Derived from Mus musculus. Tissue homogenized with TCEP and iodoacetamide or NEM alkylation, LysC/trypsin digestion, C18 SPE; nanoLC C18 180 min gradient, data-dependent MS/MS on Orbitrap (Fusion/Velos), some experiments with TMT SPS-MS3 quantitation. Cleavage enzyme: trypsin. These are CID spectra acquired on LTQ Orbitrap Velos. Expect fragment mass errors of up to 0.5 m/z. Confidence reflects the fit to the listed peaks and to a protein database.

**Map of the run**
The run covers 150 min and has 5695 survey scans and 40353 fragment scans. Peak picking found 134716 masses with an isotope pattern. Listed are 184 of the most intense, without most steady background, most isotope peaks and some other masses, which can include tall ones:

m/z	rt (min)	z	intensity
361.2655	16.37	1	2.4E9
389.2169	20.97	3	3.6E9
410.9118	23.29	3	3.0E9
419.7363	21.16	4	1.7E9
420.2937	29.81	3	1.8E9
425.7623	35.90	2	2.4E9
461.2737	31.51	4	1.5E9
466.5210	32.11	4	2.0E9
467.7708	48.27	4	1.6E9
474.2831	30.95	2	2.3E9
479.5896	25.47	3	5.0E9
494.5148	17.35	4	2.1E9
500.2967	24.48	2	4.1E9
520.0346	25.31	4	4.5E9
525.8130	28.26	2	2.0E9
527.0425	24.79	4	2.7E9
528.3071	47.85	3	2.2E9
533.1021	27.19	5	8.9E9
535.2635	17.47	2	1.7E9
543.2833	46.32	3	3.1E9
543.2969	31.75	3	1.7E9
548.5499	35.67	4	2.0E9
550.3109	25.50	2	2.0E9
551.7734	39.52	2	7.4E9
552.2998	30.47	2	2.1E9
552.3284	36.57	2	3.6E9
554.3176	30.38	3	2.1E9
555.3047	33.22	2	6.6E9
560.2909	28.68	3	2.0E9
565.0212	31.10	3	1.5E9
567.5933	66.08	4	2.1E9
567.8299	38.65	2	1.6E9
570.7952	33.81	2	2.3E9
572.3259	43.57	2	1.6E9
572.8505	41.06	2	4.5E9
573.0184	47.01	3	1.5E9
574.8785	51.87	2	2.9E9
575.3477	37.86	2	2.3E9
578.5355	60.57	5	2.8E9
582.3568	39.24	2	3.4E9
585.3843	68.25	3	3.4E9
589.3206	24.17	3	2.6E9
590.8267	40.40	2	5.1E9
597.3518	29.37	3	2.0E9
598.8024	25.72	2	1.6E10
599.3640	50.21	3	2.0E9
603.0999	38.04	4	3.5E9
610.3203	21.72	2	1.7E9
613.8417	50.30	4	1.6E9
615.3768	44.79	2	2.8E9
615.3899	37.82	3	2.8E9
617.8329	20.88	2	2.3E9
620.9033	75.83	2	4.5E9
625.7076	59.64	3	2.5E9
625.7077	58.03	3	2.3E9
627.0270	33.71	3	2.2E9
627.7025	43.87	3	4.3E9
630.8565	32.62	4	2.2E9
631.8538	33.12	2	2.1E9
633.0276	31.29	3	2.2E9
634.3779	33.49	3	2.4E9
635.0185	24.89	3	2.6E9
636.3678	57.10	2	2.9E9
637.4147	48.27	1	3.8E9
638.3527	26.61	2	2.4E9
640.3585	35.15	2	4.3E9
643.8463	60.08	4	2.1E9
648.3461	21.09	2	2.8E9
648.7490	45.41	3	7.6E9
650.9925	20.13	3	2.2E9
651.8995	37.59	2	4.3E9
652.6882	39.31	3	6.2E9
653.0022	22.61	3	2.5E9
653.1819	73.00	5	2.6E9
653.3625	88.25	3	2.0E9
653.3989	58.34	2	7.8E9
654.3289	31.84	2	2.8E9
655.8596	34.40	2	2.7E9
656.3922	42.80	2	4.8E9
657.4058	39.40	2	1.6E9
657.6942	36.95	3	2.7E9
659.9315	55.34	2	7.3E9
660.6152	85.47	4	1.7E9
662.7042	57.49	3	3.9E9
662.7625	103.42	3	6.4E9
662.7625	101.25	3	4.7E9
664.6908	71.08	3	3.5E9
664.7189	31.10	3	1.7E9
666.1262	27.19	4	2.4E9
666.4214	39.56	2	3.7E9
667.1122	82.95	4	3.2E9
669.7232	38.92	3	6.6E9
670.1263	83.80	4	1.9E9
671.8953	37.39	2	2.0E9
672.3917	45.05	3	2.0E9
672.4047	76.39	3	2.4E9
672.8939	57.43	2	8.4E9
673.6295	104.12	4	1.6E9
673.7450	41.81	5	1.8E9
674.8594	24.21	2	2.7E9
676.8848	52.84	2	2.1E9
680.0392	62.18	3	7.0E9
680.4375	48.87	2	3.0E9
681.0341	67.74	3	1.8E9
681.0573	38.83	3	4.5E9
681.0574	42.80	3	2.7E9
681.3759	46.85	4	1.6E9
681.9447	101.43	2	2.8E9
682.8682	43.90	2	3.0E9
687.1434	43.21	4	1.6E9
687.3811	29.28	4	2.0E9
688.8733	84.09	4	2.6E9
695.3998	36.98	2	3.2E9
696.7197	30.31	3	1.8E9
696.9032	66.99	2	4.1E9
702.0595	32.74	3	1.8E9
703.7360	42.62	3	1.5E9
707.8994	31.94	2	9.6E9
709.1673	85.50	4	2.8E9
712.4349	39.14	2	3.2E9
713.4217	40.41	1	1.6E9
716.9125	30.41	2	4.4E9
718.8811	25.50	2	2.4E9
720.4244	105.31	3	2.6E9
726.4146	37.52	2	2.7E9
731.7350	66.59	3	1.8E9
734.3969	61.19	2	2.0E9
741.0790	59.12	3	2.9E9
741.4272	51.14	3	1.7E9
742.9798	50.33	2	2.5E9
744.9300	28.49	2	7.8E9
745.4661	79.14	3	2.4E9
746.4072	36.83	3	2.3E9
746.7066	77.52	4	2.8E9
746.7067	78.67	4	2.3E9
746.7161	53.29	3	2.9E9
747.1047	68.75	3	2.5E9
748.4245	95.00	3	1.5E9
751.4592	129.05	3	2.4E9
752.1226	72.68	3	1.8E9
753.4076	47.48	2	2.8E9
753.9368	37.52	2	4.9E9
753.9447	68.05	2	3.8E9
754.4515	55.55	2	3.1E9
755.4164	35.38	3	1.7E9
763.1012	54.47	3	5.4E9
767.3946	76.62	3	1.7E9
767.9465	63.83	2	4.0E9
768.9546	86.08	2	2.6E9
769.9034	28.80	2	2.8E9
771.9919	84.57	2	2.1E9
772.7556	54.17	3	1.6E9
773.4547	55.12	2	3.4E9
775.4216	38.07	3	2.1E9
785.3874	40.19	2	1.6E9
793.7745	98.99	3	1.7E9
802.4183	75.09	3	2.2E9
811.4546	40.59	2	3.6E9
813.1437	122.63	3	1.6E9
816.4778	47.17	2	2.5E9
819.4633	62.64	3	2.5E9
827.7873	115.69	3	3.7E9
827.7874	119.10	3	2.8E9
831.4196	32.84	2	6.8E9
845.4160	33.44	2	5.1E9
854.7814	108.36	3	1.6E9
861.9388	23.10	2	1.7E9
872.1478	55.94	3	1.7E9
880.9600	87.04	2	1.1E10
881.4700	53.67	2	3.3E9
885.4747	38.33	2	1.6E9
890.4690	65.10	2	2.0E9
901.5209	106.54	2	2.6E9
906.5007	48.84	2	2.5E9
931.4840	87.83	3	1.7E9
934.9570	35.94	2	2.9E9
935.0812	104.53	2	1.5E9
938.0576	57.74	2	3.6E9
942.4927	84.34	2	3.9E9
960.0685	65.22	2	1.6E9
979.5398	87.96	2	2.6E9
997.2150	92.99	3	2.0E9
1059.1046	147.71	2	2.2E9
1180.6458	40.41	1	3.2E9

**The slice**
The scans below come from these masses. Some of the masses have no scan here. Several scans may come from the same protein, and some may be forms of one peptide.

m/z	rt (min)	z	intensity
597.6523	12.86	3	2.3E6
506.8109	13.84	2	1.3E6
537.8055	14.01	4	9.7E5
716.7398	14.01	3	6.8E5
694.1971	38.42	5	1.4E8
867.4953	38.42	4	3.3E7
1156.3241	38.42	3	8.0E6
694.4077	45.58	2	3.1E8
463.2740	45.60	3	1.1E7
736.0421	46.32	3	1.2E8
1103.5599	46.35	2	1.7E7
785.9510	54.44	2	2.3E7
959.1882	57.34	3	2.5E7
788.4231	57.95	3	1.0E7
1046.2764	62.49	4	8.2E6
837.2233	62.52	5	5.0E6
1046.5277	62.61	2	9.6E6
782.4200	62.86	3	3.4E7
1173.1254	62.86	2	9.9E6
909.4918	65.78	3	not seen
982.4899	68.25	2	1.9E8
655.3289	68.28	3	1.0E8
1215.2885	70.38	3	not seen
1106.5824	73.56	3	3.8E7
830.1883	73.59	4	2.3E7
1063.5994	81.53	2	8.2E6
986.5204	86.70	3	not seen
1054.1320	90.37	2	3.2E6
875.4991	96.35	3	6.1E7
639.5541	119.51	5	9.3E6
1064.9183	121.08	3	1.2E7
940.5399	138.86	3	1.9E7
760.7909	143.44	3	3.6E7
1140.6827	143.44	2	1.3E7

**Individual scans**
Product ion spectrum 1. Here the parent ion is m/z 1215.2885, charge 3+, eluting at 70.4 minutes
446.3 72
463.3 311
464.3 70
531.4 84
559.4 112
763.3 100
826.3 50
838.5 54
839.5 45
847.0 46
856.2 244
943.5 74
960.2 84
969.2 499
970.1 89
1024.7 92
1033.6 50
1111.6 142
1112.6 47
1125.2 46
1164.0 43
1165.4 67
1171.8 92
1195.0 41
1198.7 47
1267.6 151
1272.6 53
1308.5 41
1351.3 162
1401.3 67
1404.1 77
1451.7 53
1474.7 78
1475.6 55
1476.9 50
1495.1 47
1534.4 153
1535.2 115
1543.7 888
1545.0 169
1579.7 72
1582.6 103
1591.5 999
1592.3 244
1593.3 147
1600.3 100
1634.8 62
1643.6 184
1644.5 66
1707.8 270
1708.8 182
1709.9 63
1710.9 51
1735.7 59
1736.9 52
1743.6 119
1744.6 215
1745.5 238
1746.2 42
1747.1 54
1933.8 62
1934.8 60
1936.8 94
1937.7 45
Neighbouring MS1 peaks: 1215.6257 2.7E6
Labelled peaks:
mz,ion
463.3,y2 +SK(+229.16)
838.5,y5 +FLD
1024.7,y7 +SV
1111.6,y8 +S
763.3,y11(2+) +RQE
856.2,y13(2+) +GE
1936.8,y15 +PE
969.2,y15(2+)
1033.6,y16(2+) +E
1171.8,y18(2+) +LY
1351.3,y22(2+)
1543.7,y26(2+)
1600.3,y27(2+) +L
1643.6,y28(2+) +S
559.4,b3 +(+229.16)-ESL
943.5,b7
1707.8,b14
1933.8,b16 +PE
1267.6,b21(2+)
1591.5,b27(2+)
960.2,y15-18(2+)
826.3,b6-18
1198.7,b10-17
531.4,a3
1582.6,b27-18(2+) or b27-17(2+)
464.3,y2 iso1
1112.6,y8 iso1
1708.8,b14 iso1
1934.8,b16 iso1
1937.7,y15 iso1
Likeliest peptide: (+229.16)-ESLPSTVSANSLYEPEGERQESSVFLDSK(+229.16)
ID confidence: secure
Source protein: Arf-GAP with coiled-coil, ANK repeat and PH domain-containing protein 2 (Acap2, Q6ZQK5)

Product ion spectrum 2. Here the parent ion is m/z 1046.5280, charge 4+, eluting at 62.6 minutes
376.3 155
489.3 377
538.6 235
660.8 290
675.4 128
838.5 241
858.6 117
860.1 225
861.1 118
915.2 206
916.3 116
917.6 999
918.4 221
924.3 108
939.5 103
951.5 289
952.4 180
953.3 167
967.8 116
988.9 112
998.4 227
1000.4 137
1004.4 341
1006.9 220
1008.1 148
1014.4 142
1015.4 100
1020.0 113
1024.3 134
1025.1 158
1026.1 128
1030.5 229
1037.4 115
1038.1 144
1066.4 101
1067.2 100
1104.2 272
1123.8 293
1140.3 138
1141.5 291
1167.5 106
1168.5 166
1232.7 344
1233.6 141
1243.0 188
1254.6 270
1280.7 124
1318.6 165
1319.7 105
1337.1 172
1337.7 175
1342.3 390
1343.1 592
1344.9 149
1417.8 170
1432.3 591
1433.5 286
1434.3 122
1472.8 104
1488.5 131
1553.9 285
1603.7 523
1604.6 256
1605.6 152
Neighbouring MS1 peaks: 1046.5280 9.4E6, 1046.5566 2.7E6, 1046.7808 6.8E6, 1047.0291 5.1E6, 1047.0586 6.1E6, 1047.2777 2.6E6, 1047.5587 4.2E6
Labelled peaks:
mz,ion
376.3,y1 +K(+229.16)
660.8,y7(2+)
860.1,y11(2+)
924.3,y12(2+) +Q
1038.1,y14(2+) +VE
1066.4,y15(2+) +G
1140.3,y16(2+) +F
917.6,y18(3+) +NK(+229.16)
1123.8,y24(3+)
1104.2,b15(2+)
1232.7,b17(2+) +EQ
1553.9,b23(2+)
1417.8,y8-18
1168.5,b16(2+) or b8-18
Likeliest peptide: (+229.16)-NIC(+125.05)EGGEEMDNK(+229.16)FGVEQPEGDEDLTK(+229.16)EK(+229.16) with an M+1 precursor
ID confidence: secure
Source protein: DNA-directed RNA polymerase II subunit RPB1 (Polr2a, P08775)

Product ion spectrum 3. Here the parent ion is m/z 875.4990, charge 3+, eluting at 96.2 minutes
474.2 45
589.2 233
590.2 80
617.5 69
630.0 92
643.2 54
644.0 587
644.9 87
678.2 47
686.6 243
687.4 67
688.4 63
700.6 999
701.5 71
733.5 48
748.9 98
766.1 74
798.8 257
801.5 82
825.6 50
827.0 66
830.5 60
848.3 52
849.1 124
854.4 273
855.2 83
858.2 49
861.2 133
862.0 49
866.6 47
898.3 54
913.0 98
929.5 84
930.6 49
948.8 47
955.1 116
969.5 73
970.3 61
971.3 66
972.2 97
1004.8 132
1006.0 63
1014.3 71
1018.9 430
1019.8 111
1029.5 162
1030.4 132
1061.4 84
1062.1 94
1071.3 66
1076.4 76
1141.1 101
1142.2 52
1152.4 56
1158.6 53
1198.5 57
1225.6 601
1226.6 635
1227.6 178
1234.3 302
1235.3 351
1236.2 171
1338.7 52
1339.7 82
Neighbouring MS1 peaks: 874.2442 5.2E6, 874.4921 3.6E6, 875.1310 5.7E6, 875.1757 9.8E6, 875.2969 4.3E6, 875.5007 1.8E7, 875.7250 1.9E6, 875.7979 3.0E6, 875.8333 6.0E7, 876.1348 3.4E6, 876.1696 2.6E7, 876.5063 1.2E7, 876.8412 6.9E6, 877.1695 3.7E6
Labelled peaks:
mz,ion
1029.5,y9
1338.7,y12 +LPV
913.0,y14(2+) +QK(+229.16)
1018.9,y16(2+) +VL
474.2,b2 +(+229.16)-DE
589.2,b3 +D
801.5,b5 +VL
929.5,b6 +Q
644.0,b7(2+) +K(+229.16)
700.6,b8(2+) +L
748.9,b9(2+) +P
798.8,b10(2+) +V
827.0,b11(2+) +G
1014.3,b15(2+)
854.4,y7-17
1062.1,b16-17(2+) or b16-18(2+)
1225.6,y11 or b18(2+)
590.2,b3 iso1
855.2,y7-17 iso1
930.6,b6 iso1
1030.4,y9 iso1
Likeliest peptide: (+229.16)-DEDVLQK(+229.16)LPVGTTATLYFR
ID confidence: secure
Source protein: Very-long-chain enoyl-CoA reductase (Tecr, Q9CY27)

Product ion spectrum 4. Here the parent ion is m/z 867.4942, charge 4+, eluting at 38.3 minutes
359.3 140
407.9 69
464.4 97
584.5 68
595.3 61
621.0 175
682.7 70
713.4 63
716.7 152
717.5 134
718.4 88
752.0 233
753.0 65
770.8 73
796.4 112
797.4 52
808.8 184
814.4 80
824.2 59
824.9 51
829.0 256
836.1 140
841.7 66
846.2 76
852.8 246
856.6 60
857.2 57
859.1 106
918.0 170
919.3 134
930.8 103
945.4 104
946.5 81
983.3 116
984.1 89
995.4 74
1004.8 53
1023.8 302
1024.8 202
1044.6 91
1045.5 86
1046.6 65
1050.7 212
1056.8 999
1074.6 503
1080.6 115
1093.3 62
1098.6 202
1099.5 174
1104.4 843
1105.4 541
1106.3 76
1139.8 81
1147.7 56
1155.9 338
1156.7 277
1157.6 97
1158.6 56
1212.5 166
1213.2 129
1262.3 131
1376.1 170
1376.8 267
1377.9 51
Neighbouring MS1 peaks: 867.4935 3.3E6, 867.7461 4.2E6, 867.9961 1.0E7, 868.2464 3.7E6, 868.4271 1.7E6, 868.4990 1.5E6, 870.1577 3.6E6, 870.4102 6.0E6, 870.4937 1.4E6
Labelled peaks:
mz,ion
359.3,y4(2+)
595.3,y6(2+) +K(+229.16)D
752.0,y9(2+) +PSE
930.8,y10(2+) +K(+229.16)
995.4,y11(2+) +E
1023.8,y12(2+) +G
1074.6,y13(2+) +T
716.7,y13(3+)
1155.9,y14(2+) +Y
770.8,y14(3+)
1212.5,y15(2+) +L
808.8,y15(3+)
841.7,y16(3+) +V
584.5,b4
713.4,b5 +E
814.4,b6 +T
945.4,b7 +M
1044.6,b8 +V
983.3,b14(2+)
1139.8,b17(2+) +PSE
1376.1,b19(2+) +K(+229.16)D
1098.6,b22(3+) +QGK(+229.16)
796.4,b6-18
797.4,b6-18 iso1
Likeliest peptide: (+229.16)-APSVETMVLYTGEK(+229.16)PSEK(+229.16)DQGK(+229.16)R
ID confidence: secure
Source protein: Large ribosomal subunit protein bL32m (Mrpl32, Q9DCI9)

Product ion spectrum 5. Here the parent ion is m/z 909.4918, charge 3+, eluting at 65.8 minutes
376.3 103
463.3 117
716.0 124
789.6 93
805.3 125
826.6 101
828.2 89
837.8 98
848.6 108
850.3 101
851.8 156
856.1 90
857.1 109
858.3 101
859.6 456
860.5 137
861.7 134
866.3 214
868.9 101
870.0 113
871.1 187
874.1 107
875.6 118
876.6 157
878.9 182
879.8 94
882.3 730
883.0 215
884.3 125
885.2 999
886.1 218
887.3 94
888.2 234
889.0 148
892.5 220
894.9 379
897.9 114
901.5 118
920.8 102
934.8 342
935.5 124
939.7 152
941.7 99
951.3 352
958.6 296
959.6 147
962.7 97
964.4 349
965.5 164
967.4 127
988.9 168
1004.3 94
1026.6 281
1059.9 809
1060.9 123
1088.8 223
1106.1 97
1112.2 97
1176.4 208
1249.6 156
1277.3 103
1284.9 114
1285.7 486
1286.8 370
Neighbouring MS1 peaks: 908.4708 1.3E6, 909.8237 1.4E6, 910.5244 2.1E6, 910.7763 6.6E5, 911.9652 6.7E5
Labelled peaks:
mz,ion
376.3,y1 +K(+229.16)
859.6,y5
958.6,y6 +V
716.0,y8(2+) +K(+229.16)D
882.3,y12(2+)
939.7,y13(2+) +D
1004.3,y14(2+) +E
964.4,b6
885.2,b12(2+)
934.8,b13(2+) +V
1026.6,b15(2+) +PS
1176.4,b17(2+) +WL
860.5,y5 iso1
959.6,y6 iso1
965.5,b6 iso1
Likeliest peptide: (+229.16)-NTFQEDGSGMK(+229.16)DVPSWLK(+229.16)
ID confidence: probable
Source protein: Protein Smaug homolog 2 (Samd4b, Q80XS6)

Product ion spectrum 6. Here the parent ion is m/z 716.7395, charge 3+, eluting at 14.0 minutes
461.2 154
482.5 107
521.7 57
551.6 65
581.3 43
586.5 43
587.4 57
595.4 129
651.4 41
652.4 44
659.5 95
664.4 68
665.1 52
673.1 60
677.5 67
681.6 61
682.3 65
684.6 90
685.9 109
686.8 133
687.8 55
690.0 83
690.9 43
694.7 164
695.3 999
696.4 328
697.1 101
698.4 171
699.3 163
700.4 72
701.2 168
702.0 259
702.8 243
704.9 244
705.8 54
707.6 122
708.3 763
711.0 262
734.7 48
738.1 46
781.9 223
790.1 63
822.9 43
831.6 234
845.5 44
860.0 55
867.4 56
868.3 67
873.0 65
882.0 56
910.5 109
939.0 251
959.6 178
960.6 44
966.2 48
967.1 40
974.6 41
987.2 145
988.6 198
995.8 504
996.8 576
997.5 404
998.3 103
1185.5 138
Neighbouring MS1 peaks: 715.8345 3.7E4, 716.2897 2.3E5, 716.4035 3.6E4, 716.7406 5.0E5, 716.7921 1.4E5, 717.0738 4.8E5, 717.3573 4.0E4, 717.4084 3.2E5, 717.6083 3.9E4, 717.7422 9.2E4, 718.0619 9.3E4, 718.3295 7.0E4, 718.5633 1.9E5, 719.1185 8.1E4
Labelled peaks:
mz,ion
586.5,y6
845.5,y9 +STA
959.6,y10 +N
1185.5,y12 +PE
587.4,b1 +(+229.16)-K(+229.16)
482.5,b4(2+) +GYR
595.4,b6(2+) +PE
831.6,b11(2+)
882.0,b12(2+) +T
910.5,b13(2+) +G
939.0,b14(2+) +G
781.9,b10(2+) or y15(2+)
711.0,prec-18(3+)
960.6,y10 iso1
Likeliest peptide: (+229.16)-K(+229.16)GYRPENSTAVTGGPR
ID confidence: secure
Source protein: Activating signal cointegrator 1 complex subunit 2 (Ascc2, Q91WR3)

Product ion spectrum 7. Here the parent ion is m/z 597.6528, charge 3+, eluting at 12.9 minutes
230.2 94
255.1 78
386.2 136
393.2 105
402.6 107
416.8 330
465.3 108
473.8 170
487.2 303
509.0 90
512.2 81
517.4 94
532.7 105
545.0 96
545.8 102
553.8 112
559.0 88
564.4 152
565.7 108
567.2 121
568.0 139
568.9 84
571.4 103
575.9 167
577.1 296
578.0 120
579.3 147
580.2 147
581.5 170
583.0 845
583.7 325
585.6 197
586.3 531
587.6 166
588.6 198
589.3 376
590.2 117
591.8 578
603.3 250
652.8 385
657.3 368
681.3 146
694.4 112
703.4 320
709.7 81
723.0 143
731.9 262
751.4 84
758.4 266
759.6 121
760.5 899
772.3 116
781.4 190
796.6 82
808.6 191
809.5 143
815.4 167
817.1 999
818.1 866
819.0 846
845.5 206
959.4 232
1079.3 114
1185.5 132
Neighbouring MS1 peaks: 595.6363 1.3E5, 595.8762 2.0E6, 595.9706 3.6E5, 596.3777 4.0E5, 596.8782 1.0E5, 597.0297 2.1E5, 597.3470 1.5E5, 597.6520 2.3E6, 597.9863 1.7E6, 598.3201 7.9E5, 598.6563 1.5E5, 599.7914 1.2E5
Compared with scan 6, this peptide measures about 357.26 Da lighter. Shared peaks include scan 6's y6, y9, y10 and y12. Moved by the same mass, divided by the ion's charge: scan 6's b6(2+) to 416.8 (b5(2+) here), b11(2+) to 652.8 (b10(2+) here), b13(2+) to 731.9 (b12(2+) here), b14(2+) to 760.5 (b13(2+) here).
Labelled peaks:
mz,ion
386.2,y4
487.2,y5 +T
586.3,y6 +V
657.3,y7 +A
758.4,y8 +T
845.5,y9 +S
959.4,y10 +N
545.0,y11(2+) +E
1185.5,y12 +P
416.8,b5(2+)
473.8,b6(2+) +N
517.4,b7(2+) +S
568.0,b8(2+) +T
603.3,b9(2+) +A
652.8,b10(2+) +V
731.9,b12(2+) +TG
760.5,b13(2+) +G
255.1,y2-17
589.3,b3-17
815.4,b5-17
559.0,b8-18(2+)
694.4,b11-18(2+)
723.0,b12-18(2+)
751.4,b13-18(2+)
703.4,b4 or b11(2+)
591.8,prec-18(3+)
590.2,b3-17 iso1
Likeliest peptide: (+229.16)-GYRPENSTAVTGGPR
ID confidence: secure
Source protein: Activating signal cointegrator 1 complex subunit 2 (Ascc2, Q91WR3)

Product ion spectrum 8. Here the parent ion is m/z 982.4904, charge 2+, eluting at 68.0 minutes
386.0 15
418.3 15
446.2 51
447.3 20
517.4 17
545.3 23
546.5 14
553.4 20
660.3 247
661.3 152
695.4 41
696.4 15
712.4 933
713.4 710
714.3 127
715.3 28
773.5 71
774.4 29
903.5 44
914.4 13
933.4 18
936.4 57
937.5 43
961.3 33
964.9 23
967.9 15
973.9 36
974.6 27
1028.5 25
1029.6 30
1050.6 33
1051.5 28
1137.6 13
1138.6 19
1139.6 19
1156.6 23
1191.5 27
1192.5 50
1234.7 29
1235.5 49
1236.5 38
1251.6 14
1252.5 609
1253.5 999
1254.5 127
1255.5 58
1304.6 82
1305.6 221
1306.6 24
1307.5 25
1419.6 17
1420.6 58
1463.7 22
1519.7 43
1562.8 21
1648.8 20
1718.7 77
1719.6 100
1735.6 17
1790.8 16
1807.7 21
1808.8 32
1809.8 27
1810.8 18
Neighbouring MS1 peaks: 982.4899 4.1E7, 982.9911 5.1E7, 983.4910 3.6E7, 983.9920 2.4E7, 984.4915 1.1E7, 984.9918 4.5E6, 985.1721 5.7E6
Labelled peaks:
mz,ion
712.4,y5
1028.5,y8 +NSD
1191.5,y9 +Y
1304.6,y10 +L
446.2,b2 +(+229.16)-SE
545.3,b3 +V
660.3,b4 +D
773.5,b5 +L
936.4,b6 +Y
1050.6,b7 +N
1137.6,b8 +S
1252.5,b9 +D
695.4,y5-17
1234.7,b9-18
1235.5,b9-17
418.3,a2
447.3,b2 iso1
696.4,y5-17 iso1
774.4,b5 iso1
937.5,b6 iso1
1236.5,b9-17 iso1
Likeliest peptide: (+229.16)-SEVDLYNSDPLVC(+125.05)R
ID confidence: secure
Source protein: Monoglyceride lipase (Mgll, O35678)

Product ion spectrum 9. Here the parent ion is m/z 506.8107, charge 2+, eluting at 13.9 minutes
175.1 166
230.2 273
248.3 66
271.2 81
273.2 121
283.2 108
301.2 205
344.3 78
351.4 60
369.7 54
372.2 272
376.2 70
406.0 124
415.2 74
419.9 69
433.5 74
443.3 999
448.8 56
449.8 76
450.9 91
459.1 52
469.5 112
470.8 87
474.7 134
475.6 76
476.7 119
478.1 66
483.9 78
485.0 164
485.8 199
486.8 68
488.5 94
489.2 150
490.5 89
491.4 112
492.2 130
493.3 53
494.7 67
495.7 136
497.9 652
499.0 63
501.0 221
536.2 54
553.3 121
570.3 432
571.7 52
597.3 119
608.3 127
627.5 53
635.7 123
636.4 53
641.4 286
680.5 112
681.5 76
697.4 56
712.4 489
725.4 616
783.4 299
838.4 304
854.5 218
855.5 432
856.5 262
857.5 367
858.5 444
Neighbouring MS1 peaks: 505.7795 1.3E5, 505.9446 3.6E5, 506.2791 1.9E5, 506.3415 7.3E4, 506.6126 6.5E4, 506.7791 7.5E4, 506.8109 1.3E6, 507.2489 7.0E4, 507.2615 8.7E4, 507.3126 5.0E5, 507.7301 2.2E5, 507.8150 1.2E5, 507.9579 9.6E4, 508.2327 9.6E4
Labelled peaks:
mz,ion
175.1,y1 +R
570.3,y5
641.4,y6 +A
712.4,y7 +A
301.2,b1 +(+229.16)-A
372.2,b2 +A
443.3,b3 +A
597.3,b5 +PG
725.4,b6 +Q
838.4,b7 +L
271.2,y2-17
553.3,y5-17
273.2,a1
344.3,a2
415.2,a3
697.4,a6
497.9,prec-18(2+)
Likeliest peptide: (+229.16)-AAAPGQLR
ID confidence: secure
Source protein: Electron transfer flavoprotein subunit alpha, mitochondrial (Etfa, Q99LC5)

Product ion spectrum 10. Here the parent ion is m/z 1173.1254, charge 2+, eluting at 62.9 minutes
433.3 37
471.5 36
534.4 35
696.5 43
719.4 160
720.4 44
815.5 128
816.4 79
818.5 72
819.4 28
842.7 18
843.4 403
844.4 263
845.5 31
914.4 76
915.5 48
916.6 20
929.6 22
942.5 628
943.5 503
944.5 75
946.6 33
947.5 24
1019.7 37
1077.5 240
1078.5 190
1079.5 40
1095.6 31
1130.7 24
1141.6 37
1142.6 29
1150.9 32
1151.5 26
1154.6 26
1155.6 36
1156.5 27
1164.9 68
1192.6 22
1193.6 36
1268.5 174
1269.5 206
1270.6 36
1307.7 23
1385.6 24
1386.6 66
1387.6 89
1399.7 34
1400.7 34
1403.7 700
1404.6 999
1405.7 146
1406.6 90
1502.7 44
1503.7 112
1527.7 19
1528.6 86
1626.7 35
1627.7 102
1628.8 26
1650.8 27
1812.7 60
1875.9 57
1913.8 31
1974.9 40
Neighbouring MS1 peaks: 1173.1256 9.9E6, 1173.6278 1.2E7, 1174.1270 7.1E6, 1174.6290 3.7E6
Labelled peaks:
mz,ion
433.3,y2 +GK(+229.16)
534.4,y3 +T
719.4,y5 +GQ
818.5,y6 +V
946.6,y7 +Q
1077.5,y8 +M
1192.6,y9 +D
1403.7,y11 +PN
1502.7,y12 +V
696.5,b6
843.4,b7 +F
942.5,b8 +V
1268.5,b11 +PND
1399.7,b12 +M
1527.7,b13 +Q
1626.7,b14 +V
1385.6,y11-18
1386.6,y11-17
815.5,a7
914.4,a8
720.4,y5 iso1
819.4,y6 iso1
844.4,b7 iso1
947.5,y7 iso1
1078.5,y8 iso1
1400.7,b12 iso1
Likeliest peptide: (+229.16)-AAVD(-18.01)AGFVPNDMQVGQTGK(+229.16)
ID confidence: probable
Source protein: Electron transfer flavoprotein subunit alpha, mitochondrial (Etfa, Q99LC5)

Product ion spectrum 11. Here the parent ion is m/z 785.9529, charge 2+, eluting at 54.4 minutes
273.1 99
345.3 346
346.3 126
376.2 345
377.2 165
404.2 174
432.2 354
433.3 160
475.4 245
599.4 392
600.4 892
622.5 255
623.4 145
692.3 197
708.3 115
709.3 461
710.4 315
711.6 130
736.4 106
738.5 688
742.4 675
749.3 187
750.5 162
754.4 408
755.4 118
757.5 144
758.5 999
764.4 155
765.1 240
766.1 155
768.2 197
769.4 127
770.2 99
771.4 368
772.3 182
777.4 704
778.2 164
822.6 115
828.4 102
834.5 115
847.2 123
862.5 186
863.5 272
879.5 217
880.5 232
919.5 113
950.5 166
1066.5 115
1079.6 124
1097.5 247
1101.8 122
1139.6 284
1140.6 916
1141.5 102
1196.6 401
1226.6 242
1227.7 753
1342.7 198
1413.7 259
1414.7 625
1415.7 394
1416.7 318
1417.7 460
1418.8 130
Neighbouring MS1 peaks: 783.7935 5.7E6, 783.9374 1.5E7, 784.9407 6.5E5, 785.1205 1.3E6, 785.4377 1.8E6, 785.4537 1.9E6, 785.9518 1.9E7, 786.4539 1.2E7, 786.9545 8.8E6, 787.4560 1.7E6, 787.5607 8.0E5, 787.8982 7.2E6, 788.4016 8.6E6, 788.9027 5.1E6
Labelled peaks:
mz,ion
376.2,y1 +K(+229.16)
475.4,y2 +V
622.5,y3 +F
709.3,y4 +S
822.6,y5 +L
879.5,y6 +G
1139.6,y8 +PY
1226.6,y9 +S
345.3,b1 +(+229.16)-D
432.2,b2 +S
692.3,b4 +PY
749.3,b5 +G
862.5,b6 +L
404.2,a2
Likeliest peptide: (+229.16)-DSPYGLSFVK(+229.16)
ID confidence: secure
Source protein: DNA repair protein XRCC1 (Xrcc1, Q60596)

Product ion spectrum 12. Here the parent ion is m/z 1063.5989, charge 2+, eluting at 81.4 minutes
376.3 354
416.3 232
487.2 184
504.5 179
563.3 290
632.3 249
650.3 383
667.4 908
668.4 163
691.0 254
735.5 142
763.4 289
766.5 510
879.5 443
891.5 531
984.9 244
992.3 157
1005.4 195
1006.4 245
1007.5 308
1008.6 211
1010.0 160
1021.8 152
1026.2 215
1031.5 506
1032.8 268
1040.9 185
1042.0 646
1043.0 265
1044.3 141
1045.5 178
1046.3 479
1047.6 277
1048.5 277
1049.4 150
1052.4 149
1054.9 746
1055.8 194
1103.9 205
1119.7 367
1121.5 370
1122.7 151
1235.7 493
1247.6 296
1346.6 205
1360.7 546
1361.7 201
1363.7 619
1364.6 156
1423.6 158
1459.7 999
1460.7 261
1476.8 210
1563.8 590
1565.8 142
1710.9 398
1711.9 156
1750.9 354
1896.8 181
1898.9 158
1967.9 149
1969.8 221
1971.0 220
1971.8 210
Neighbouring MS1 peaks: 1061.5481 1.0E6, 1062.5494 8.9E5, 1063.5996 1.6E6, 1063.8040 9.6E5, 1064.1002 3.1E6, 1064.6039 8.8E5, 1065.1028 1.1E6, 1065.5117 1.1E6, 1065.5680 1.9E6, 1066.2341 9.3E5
Labelled peaks:
mz,ion
376.3,y1 +K(+229.16)
667.4,y3 +YQ
766.5,y4 +V
879.5,y5 +L
1007.5,y6 +Q
1121.5,y7 +N
1235.7,y8 +N
1363.7,y9 +Q
1476.8,y10 +I
1563.8,y11 +S
1710.9,y12 +F
416.3,b1 +(+229.16)-W
563.3,b2 +F
650.3,b3 +S
763.4,b4 +I
891.5,b5 +Q
1005.4,b6 +N
1119.7,b7 +N
1247.6,b8 +Q
1360.7,b9 +L
1459.7,b10 +V
1750.9,b12 +YQ
487.2,y2-17
1346.6,y9-17
632.3,b3-18
735.5,a4
504.5,y6(2+) or y2
1054.9,prec-18(2+)
668.4,y3 iso1
1008.6,y6 iso1
1122.7,y7 iso1
1361.7,b9 iso1
1364.6,y9 iso1
1460.7,b10 iso1
1711.9,y12 iso1
Likeliest peptide: (+229.16)-WFSIQNNQLVYQK(+229.16)
ID confidence: secure
Source protein: Arf-GAP with coiled-coil, ANK repeat and PH domain-containing protein 2 (Acap2, Q6ZQK5)

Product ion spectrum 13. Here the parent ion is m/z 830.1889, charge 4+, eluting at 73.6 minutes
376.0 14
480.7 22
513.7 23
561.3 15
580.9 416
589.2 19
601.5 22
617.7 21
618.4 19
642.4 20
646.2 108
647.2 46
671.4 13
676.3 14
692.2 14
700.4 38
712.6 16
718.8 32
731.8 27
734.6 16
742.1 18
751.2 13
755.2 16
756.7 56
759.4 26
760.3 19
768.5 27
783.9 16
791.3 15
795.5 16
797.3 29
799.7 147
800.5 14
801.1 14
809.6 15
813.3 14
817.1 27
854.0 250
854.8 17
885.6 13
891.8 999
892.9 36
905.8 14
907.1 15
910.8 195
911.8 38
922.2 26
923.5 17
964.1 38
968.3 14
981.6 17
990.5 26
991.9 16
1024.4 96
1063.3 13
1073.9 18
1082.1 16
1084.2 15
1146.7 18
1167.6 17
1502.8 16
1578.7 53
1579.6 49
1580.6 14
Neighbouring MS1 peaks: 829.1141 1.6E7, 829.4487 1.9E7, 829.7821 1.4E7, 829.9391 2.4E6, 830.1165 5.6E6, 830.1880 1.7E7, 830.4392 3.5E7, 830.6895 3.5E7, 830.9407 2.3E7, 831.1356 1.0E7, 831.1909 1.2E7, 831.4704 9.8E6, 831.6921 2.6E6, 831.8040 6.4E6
Labelled peaks:
mz,ion
646.2,y6
759.4,y7 +L
922.2,y8 +Y
1578.7,y14
580.9,b11(3+)
718.8,b15(3+)
799.7,b17(3+) +LE
854.0,b18(3+) +Y
891.8,b19(3+) +L
1024.4,b23(3+)
910.8,b20(3+) or b12-17(2+)
647.2,y6 iso1
1579.6,y14 iso1
Likeliest peptide: (+229.16)-RTPSLLEQEVK(+229.16)PSTELEYLGPDEND
ID confidence: secure
Source protein: Solute carrier family 2, facilitated glucose transporter member 4 (Slc2a4, P14142)

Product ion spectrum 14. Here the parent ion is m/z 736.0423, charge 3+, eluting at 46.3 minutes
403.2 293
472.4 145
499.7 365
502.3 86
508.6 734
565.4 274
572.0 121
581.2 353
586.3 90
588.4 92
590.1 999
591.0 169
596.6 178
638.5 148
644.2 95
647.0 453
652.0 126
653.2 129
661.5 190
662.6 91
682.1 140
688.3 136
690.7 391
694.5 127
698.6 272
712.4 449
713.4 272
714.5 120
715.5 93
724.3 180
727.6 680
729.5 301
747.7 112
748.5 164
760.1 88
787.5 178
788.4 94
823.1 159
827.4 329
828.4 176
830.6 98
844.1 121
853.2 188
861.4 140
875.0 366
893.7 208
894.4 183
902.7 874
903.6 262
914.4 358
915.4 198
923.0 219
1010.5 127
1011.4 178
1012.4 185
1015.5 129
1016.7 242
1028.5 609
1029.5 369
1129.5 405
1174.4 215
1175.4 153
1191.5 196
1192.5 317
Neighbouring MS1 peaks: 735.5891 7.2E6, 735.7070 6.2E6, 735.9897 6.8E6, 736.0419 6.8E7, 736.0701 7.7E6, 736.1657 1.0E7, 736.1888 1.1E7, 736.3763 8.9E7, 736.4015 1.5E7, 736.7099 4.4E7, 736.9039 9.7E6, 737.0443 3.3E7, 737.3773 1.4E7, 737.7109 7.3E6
Against scan 8, the neutral mass is about 242.14 Da heavier. Recurring here: that scan's y5, y8 and y9. Moved by the same mass: scan 8's b2 to 688.3 (b4 here), b3 to 787.5 (b5 here), b5 to 1015.5 (b7 here).
Labelled peaks:
mz,ion
403.2,y2 +C(+125.05)R
502.3,y3 +V
712.4,y5 +PL
827.4,y6 +D
914.4,y7 +S
1028.5,y8 +N
1191.5,y9 +Y
596.6,y9(2+)
653.2,y10(2+) +L
760.1,y12(2+) +VD
472.4,b2 +NK(+229.16)
688.3,b4 +SE
787.5,b5 +V
1015.5,b7 +DL
508.6,b7(2+)
590.1,b8(2+) +Y
647.0,b9(2+) +N
690.7,b10(2+) +S
853.2,b13(2+) +DPL
902.7,b14(2+) +V
1016.7,b15(2+) +C(+125.05)
1011.4,y8-17
844.1,b13-18(2+)
713.4,y5 iso1
788.4,b5 iso1
828.4,y6 iso1
915.4,y7 iso1
1029.5,y8 iso1
Likeliest peptide: NK(+229.16)SEVDLYNSDPLVC(+125.05)R
ID confidence: secure
Source protein: Monoglyceride lipase (Mgll, O35678)

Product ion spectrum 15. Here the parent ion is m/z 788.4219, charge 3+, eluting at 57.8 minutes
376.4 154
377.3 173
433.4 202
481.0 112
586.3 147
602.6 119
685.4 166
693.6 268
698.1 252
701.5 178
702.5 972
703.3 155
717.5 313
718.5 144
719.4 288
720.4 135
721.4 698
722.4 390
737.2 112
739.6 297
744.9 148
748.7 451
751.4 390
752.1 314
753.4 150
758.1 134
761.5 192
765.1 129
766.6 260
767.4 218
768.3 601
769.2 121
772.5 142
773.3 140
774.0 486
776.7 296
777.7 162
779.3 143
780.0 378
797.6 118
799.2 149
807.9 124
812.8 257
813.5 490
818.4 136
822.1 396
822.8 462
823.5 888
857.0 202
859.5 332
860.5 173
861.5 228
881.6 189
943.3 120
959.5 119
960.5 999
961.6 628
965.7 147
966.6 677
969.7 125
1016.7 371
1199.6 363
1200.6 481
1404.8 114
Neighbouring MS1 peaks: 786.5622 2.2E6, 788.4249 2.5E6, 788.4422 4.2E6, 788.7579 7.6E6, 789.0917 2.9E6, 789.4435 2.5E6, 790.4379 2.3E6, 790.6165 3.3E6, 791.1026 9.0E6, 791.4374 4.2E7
Relative to scan 10, this peptide measures about 18.01 Da heavier. Recurring here: scan 10's y2, y5 and y6. Shifted by that mass: scan 10's b7 to 861.5, b8 to 960.5.
Labelled peaks:
mz,ion
376.4,y1 +K(+229.16)
433.4,y2 +G
719.4,y5 +GQT
818.4,y6 +V
702.5,y11(2+)
752.1,y12(2+) +V
861.5,b7
960.5,b8 +V
773.3,b13(2+)
822.8,b14(2+) +V
701.5,y5-18
693.6,y11-18(2+)
586.3,b4 or b10(2+)
720.4,y5 iso1
961.6,b8 iso1
Likeliest peptide: (+229.16)-AAVDAGFVPNDMQVGQTGK(+229.16)
ID confidence: probable
Source protein: Electron transfer flavoprotein subunit alpha, mitochondrial (Etfa, Q99LC5)

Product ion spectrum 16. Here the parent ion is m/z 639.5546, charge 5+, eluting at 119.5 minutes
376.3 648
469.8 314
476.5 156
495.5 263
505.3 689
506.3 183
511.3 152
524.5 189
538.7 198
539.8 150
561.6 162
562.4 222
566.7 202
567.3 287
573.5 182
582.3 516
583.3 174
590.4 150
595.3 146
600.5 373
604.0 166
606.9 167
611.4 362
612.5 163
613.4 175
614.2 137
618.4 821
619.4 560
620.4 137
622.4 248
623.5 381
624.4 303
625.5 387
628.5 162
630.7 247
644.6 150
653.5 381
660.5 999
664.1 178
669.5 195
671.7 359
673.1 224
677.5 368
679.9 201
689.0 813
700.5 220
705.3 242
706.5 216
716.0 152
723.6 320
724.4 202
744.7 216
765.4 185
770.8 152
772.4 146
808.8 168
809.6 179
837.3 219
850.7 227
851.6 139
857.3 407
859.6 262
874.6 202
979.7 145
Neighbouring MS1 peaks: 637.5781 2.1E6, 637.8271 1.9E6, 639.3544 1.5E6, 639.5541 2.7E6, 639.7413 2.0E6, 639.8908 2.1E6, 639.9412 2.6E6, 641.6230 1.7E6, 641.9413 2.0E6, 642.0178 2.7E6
Labelled peaks:
mz,ion
376.3,y1 +K(+229.16)
505.3,y2 +E
618.4,y3 +L
495.5,y7(2+)
582.3,y9(2+) +SS
660.5,y11(2+) +GV
689.0,y12(2+) +G
859.6,b14(2+)
506.3,y2 iso1
Likeliest peptide: (+229.16)-EMYALTQGTIPIIGVGGVSSGQDALEK(+229.16) with an M+1 precursor
ID confidence: probable
Source protein: Dihydroorotate dehydrogenase (quinone), mitochondrial (Dhodh, O35435)

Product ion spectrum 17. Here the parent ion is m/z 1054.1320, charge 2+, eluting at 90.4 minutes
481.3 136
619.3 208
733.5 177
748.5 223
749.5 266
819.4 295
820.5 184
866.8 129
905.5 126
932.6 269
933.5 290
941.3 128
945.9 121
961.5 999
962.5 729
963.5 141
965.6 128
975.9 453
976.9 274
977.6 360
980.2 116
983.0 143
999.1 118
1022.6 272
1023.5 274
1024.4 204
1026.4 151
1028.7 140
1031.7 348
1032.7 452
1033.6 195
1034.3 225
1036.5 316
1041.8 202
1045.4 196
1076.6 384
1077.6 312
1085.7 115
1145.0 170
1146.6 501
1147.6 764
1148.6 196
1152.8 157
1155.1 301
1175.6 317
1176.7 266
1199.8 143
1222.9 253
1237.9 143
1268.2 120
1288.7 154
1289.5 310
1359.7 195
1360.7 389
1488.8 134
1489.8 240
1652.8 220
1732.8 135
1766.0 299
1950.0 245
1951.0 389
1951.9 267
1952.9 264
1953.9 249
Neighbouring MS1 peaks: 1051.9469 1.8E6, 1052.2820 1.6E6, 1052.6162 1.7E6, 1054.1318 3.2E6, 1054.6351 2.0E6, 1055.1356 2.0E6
Labelled peaks:
mz,ion
733.5,y2 +K(+229.16)K(+229.16)
961.5,y3 +C(+125.05)
1076.6,y4 +D
1175.6,y5 +V
1288.7,y6 +L
1359.7,y7 +A
1488.8,y8 +E
619.3,b3 +(+229.16)-LLY
748.5,b4 +E
819.4,b5 +A
932.6,b6 +L
1031.7,b7 +V
1146.6,b8 +D
1045.4,prec-18(2+)
820.5,b5 iso1
962.5,y3 iso1
1077.6,y4 iso1
1176.7,y5 iso1
Likeliest peptide: (+229.16)-LLYEALVDC(+125.05)K(+229.16)K(+229.16)
ID confidence: secure
Source protein: Eukaryotic translation initiation factor 3 subunit M (Eif3m, Q99JX4)

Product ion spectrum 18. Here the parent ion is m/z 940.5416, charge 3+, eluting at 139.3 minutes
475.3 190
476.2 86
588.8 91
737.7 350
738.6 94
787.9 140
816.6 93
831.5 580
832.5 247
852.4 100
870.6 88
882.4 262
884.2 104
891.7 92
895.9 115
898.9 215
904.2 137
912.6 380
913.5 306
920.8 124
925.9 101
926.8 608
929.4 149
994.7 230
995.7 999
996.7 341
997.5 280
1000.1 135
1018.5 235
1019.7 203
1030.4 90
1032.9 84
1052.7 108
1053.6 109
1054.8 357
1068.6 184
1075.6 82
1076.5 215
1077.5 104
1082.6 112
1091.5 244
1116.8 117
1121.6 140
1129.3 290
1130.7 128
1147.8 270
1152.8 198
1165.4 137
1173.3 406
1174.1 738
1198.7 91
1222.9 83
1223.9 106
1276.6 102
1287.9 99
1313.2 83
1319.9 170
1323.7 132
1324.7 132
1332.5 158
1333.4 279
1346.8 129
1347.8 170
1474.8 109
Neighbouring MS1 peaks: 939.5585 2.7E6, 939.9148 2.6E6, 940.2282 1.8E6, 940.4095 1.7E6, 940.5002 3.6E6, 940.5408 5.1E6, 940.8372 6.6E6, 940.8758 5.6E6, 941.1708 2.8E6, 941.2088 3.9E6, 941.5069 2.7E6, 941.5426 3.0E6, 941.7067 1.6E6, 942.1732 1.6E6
Labelled peaks: none made
Likeliest peptide: none found

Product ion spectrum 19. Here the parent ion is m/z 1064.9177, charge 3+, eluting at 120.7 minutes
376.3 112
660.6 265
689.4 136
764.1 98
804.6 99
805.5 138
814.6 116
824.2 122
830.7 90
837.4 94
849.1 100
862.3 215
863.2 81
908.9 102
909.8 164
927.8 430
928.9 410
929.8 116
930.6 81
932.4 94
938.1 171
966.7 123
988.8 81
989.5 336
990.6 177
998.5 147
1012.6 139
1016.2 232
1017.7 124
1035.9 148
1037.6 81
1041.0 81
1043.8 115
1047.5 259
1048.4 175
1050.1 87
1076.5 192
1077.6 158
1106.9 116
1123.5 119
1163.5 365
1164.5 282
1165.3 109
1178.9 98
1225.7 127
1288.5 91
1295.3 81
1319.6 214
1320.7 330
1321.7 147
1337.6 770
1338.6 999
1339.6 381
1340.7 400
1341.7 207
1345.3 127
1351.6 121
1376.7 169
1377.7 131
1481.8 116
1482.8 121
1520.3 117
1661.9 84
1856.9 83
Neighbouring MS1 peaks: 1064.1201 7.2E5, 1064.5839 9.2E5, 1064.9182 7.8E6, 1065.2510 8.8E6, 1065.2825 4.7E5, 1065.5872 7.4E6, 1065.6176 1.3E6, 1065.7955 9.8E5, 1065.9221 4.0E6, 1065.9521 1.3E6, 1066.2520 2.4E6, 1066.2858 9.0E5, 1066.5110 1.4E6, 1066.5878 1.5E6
Labelled peaks:
mz,ion
376.3,y1 +K(+229.16)
689.4,y4 +ALE
932.4,y6 +QD
989.5,y7 +G
1076.5,y8 +S
1163.5,y9 +S
1319.6,y11 +GV
1376.7,y12 +G
1035.9,y19(2+)
1178.9,y22(2+) +TQG
837.4,b5
1123.5,b8 +TQG
1337.6,b10 +TI
908.9,b15(2+)
1288.5,b24(2+)
1320.7,b10-17
1050.1,b19-18(2+)
990.6,y7 iso1
1077.6,y8 iso1
1164.5,y9 iso1
1321.7,b10-17 iso1
1377.7,y12 iso1
Likeliest peptide: (+229.16)-EMYALTQGTIPIIGVGGVSSGQDALEK(+229.16)
ID confidence: secure
Source protein: Dihydroorotate dehydrogenase (quinone), mitochondrial (Dhodh, O35435)

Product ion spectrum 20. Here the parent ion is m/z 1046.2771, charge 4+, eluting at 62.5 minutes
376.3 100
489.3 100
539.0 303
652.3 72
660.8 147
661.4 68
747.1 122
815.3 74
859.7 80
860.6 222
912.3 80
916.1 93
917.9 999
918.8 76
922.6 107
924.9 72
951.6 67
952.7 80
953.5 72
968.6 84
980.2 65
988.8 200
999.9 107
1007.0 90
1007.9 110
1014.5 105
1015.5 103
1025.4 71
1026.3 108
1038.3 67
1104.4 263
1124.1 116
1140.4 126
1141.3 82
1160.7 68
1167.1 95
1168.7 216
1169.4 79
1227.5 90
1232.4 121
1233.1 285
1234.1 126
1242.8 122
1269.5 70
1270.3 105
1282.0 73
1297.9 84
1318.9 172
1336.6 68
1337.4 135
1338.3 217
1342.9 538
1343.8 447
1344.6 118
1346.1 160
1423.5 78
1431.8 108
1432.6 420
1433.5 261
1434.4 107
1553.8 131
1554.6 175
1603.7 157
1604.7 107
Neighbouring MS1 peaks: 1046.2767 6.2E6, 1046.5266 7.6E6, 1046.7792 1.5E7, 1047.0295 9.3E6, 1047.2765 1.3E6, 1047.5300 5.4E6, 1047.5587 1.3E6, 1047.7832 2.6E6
Labelled peaks:
mz,ion
376.3,y1 +K(+229.16)
539.0,y5(2+)
747.1,y9(2+)
988.8,y13(2+)
1038.3,y14(2+) +V
1140.4,y16(2+) +FG
1318.9,y17(2+) +K(+229.16)
917.9,y18(3+) +N
999.9,y20(3+) +MD
1242.8,y26(3+)
1432.6,b10
952.7,b12(2+) +NK(+229.16)
1026.3,b13(2+) +F
1104.4,b15(2+) +GV
1168.7,b16(2+) +E
1232.4,b17(2+) +Q
1346.1,b19(2+) +PE
1431.8,b21(2+) +GD
1553.8,b23(2+) +ED
1169.4,b8-17
1336.6,b19-18(2+)
Likeliest peptide: (+229.16)-NIC(+125.05)EGGEEMDNK(+229.16)FGVEQPEGDEDLTK(+229.16)EK(+229.16)
ID confidence: secure
Source protein: DNA-directed RNA polymerase II subunit RPB1 (Polr2a, P08775)

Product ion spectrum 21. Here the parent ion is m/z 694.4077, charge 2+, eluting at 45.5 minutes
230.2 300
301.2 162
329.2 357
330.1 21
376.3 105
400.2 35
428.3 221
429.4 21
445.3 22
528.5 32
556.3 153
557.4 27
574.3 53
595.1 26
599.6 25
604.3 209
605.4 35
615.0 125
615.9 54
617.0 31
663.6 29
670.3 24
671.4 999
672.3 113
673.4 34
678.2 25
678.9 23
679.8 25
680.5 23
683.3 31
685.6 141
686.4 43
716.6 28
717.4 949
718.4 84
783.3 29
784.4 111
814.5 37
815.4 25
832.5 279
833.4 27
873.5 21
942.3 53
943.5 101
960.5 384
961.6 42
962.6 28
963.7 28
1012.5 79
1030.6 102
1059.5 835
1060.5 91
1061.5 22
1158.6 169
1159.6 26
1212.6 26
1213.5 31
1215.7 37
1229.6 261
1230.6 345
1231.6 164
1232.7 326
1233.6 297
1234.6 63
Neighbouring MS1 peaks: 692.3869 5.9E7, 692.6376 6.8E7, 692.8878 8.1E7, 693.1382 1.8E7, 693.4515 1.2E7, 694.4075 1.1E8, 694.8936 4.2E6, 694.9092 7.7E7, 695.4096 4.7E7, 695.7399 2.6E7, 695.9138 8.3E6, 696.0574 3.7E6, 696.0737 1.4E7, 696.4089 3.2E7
Labelled peaks:
mz,ion
376.3,y1 +K(+229.16)
604.3,y2 +C(+125.05)
717.4,y3 +L
832.5,y4 +D
960.5,y5 +Q
1059.5,y6 +V
329.2,b1 +(+229.16)-V
428.3,b2 +V
556.3,b3 +Q
671.4,b4 +D
784.4,b5 +L
1012.5,b6 +C(+125.05)
814.5,y4-18
943.5,y5-17
301.2,a1
400.2,a2
528.5,a3
685.6,prec-18(2+)
429.4,b2 iso1
557.4,b3 iso1
605.4,y2 iso1
672.3,b4 iso1
718.4,y3 iso1
833.4,y4 iso1
961.6,y5 iso1
1060.5,y6 iso1
Likeliest peptide: (+229.16)-VVQDLC(+125.05)K(+229.16)
ID confidence: secure
Source protein: Electron transfer flavoprotein subunit alpha, mitochondrial (Etfa, Q99LC5)

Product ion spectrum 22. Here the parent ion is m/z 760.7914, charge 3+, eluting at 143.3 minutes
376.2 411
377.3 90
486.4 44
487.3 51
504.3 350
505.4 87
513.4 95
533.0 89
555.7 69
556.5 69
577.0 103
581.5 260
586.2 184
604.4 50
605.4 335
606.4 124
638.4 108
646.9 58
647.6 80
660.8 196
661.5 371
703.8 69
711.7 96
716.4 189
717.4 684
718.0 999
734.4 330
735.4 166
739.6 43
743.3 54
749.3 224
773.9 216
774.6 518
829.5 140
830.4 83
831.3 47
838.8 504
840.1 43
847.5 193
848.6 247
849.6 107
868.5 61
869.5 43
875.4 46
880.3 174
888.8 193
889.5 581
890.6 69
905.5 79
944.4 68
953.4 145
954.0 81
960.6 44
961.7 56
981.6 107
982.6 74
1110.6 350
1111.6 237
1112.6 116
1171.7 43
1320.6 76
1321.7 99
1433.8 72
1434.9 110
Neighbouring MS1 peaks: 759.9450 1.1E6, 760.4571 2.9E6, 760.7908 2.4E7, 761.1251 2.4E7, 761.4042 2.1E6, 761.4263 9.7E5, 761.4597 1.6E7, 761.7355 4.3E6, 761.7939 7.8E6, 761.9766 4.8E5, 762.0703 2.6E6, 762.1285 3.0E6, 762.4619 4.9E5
Labelled peaks:
mz,ion
376.2,y1 +K(+229.16)
504.3,y2 +Q
605.4,y3 +T
734.4,y4 +E
847.5,y5 +L
960.6,y6 +I
586.2,y8(2+) +PL
513.4,b3 +(+229.16)-GLL
739.6,b5 +PE
868.5,b6 +E
981.6,b7 +L
1110.6,b8 +T(+27.99)
604.4,b9(2+) +P
1320.6,b10 +L
660.8,b10(2+)
1433.8,b11 +I
717.4,b11(2+)
773.9,b12(2+) +L
838.8,b13(2+) +E
888.8,b14(2+) +T
953.4,b15(2+) +Q
487.3,y2-17
716.4,y4-18
577.0,y8-18(2+)
829.5,y5-18 or b13-18(2+)
377.3,y1 iso1
505.4,y2 iso1
606.4,y3 iso1
735.4,y4 iso1
869.5,b6 iso1
982.6,b7 iso1
1111.6,b8 iso1
Likeliest peptide: (+229.16)-GLLPEELT(+27.99)PLILETQK(+229.16)
ID confidence: probable
Source protein: Electron transfer flavoprotein subunit alpha, mitochondrial (Etfa, Q99LC5)

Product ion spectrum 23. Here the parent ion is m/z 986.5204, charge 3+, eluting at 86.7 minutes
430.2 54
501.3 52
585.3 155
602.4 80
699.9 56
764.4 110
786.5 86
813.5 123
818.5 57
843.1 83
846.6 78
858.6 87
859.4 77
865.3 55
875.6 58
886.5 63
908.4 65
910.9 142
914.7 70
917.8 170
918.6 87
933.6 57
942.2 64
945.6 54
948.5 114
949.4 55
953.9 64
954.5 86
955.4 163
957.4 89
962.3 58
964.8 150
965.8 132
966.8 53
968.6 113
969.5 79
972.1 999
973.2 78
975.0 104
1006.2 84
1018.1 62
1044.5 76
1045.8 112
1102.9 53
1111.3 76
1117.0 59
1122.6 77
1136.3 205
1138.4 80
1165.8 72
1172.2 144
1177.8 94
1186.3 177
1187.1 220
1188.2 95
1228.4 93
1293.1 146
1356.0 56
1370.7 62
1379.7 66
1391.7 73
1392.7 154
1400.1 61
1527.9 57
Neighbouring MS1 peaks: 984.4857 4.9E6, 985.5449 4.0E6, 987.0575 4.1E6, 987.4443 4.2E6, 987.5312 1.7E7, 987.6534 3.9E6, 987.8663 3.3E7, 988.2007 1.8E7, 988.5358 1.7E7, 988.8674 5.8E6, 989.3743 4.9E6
Labelled peaks: none made
Likeliest peptide: unassigned

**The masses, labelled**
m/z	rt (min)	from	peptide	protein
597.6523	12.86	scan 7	(+229.16)-GYRPENSTAVTGGPR	Ascc2
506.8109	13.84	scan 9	(+229.16)-AAAPGQLR	Etfa
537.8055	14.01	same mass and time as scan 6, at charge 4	(+229.16)-K(+229.16)GYRPENSTAVTGGPR	Ascc2
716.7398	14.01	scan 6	(+229.16)-K(+229.16)GYRPENSTAVTGGPR	Ascc2
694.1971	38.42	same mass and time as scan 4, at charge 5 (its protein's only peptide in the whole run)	(+229.16)-APSVETMVLYTGEK(+229.16)PSEK(+229.16)DQGK(+229.16)R	Mrpl32 (rests on one peptide)
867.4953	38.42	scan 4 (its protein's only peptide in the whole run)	(+229.16)-APSVETMVLYTGEK(+229.16)PSEK(+229.16)DQGK(+229.16)R	Mrpl32 (rests on one peptide)
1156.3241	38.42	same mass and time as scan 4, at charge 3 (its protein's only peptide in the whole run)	(+229.16)-APSVETMVLYTGEK(+229.16)PSEK(+229.16)DQGK(+229.16)R	Mrpl32 (rests on one peptide)
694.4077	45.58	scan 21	(+229.16)-VVQDLC(+125.05)K(+229.16)	Etfa
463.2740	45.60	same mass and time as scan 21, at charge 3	(+229.16)-VVQDLC(+125.05)K(+229.16)	Etfa
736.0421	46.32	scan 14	NK(+229.16)SEVDLYNSDPLVC(+125.05)R	Mgll
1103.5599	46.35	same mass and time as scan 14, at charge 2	NK(+229.16)SEVDLYNSDPLVC(+125.05)R	Mgll
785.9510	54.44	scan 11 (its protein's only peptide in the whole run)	(+229.16)-DSPYGLSFVK(+229.16)	Xrcc1 (rests on one peptide)
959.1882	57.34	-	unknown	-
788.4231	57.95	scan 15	(+229.16)-AAVDAGFVPNDMQVGQTGK(+229.16)	Etfa
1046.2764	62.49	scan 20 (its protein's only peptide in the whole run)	(+229.16)-NIC(+125.05)EGGEEMDNK(+229.16)FGVEQPEGDEDLTK(+229.16)EK(+229.16)	Polr2a (rests on one peptide)
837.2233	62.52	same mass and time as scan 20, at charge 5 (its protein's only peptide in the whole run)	(+229.16)-NIC(+125.05)EGGEEMDNK(+229.16)FGVEQPEGDEDLTK(+229.16)EK(+229.16)	Polr2a (rests on one peptide)
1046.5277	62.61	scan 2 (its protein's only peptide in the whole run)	(+229.16)-NIC(+125.05)EGGEEMDNK(+229.16)FGVEQPEGDEDLTK(+229.16)EK(+229.16) with an M+1 precursor	Polr2a (rests on one peptide)
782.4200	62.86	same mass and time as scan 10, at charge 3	(+229.16)-AAVD(-18.01)AGFVPNDMQVGQTGK(+229.16)	Etfa
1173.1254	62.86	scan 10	(+229.16)-AAVD(-18.01)AGFVPNDMQVGQTGK(+229.16)	Etfa
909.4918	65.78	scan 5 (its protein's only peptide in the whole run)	(+229.16)-NTFQEDGSGMK(+229.16)DVPSWLK(+229.16)	Samd4b (rests on one peptide)
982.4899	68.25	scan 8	(+229.16)-SEVDLYNSDPLVC(+125.05)R	Mgll
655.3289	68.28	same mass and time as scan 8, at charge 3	(+229.16)-SEVDLYNSDPLVC(+125.05)R	Mgll
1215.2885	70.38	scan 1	(+229.16)-ESLPSTVSANSLYEPEGERQESSVFLDSK(+229.16)	Acap2
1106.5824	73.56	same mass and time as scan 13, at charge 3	(+229.16)-RTPSLLEQEVK(+229.16)PSTELEYLGPDEND	Slc2a4
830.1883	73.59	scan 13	(+229.16)-RTPSLLEQEVK(+229.16)PSTELEYLGPDEND	Slc2a4
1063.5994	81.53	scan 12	(+229.16)-WFSIQNNQLVYQK(+229.16)	Acap2
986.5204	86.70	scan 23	unknown	-
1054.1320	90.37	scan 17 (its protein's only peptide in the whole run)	(+229.16)-LLYEALVDC(+125.05)K(+229.16)K(+229.16)	Eif3m (rests on one peptide)
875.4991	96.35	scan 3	(+229.16)-DEDVLQK(+229.16)LPVGTTATLYFR	Tecr
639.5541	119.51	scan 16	(+229.16)-EMYALTQGTIPIIGVGGVSSGQDALEK(+229.16) with an M+1 precursor	Dhodh
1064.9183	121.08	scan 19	(+229.16)-EMYALTQGTIPIIGVGGVSSGQDALEK(+229.16)	Dhodh
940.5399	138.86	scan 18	unknown	-
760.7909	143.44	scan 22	(+229.16)-GLLPEELT(+27.99)PLILETQK(+229.16)	Etfa
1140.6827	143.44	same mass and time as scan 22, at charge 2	(+229.16)-GLLPEELT(+27.99)PLILETQK(+229.16)	Etfa

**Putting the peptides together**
- Scans 1 and 12: 2 peptides of Arf-GAP with coiled-coil, ANK repeat and PH domain-containing protein 2 (Acap2, Q6ZQK5). These scans cover residues 288-300 and 566-594 of its 770 residues.
- Scans 6 and 7: 2 peptides of Activating signal cointegrator 1 complex subunit 2 (Ascc2, Q91WR3). These scans cover residues 692-707 of its 749 residues.
- Scans 8 and 14: 2 peptides of Monoglyceride lipase (Mgll, O35678). These scans cover residues 187-202 of its 303 residues.
- Scans 9, 10, 15, 21 and 22: 4 peptides of Electron transfer flavoprotein subunit alpha, mitochondrial (Etfa, Q99LC5). These scans cover residues 4-11, 63-69, 86-101 and 250-268 of its 333 residues.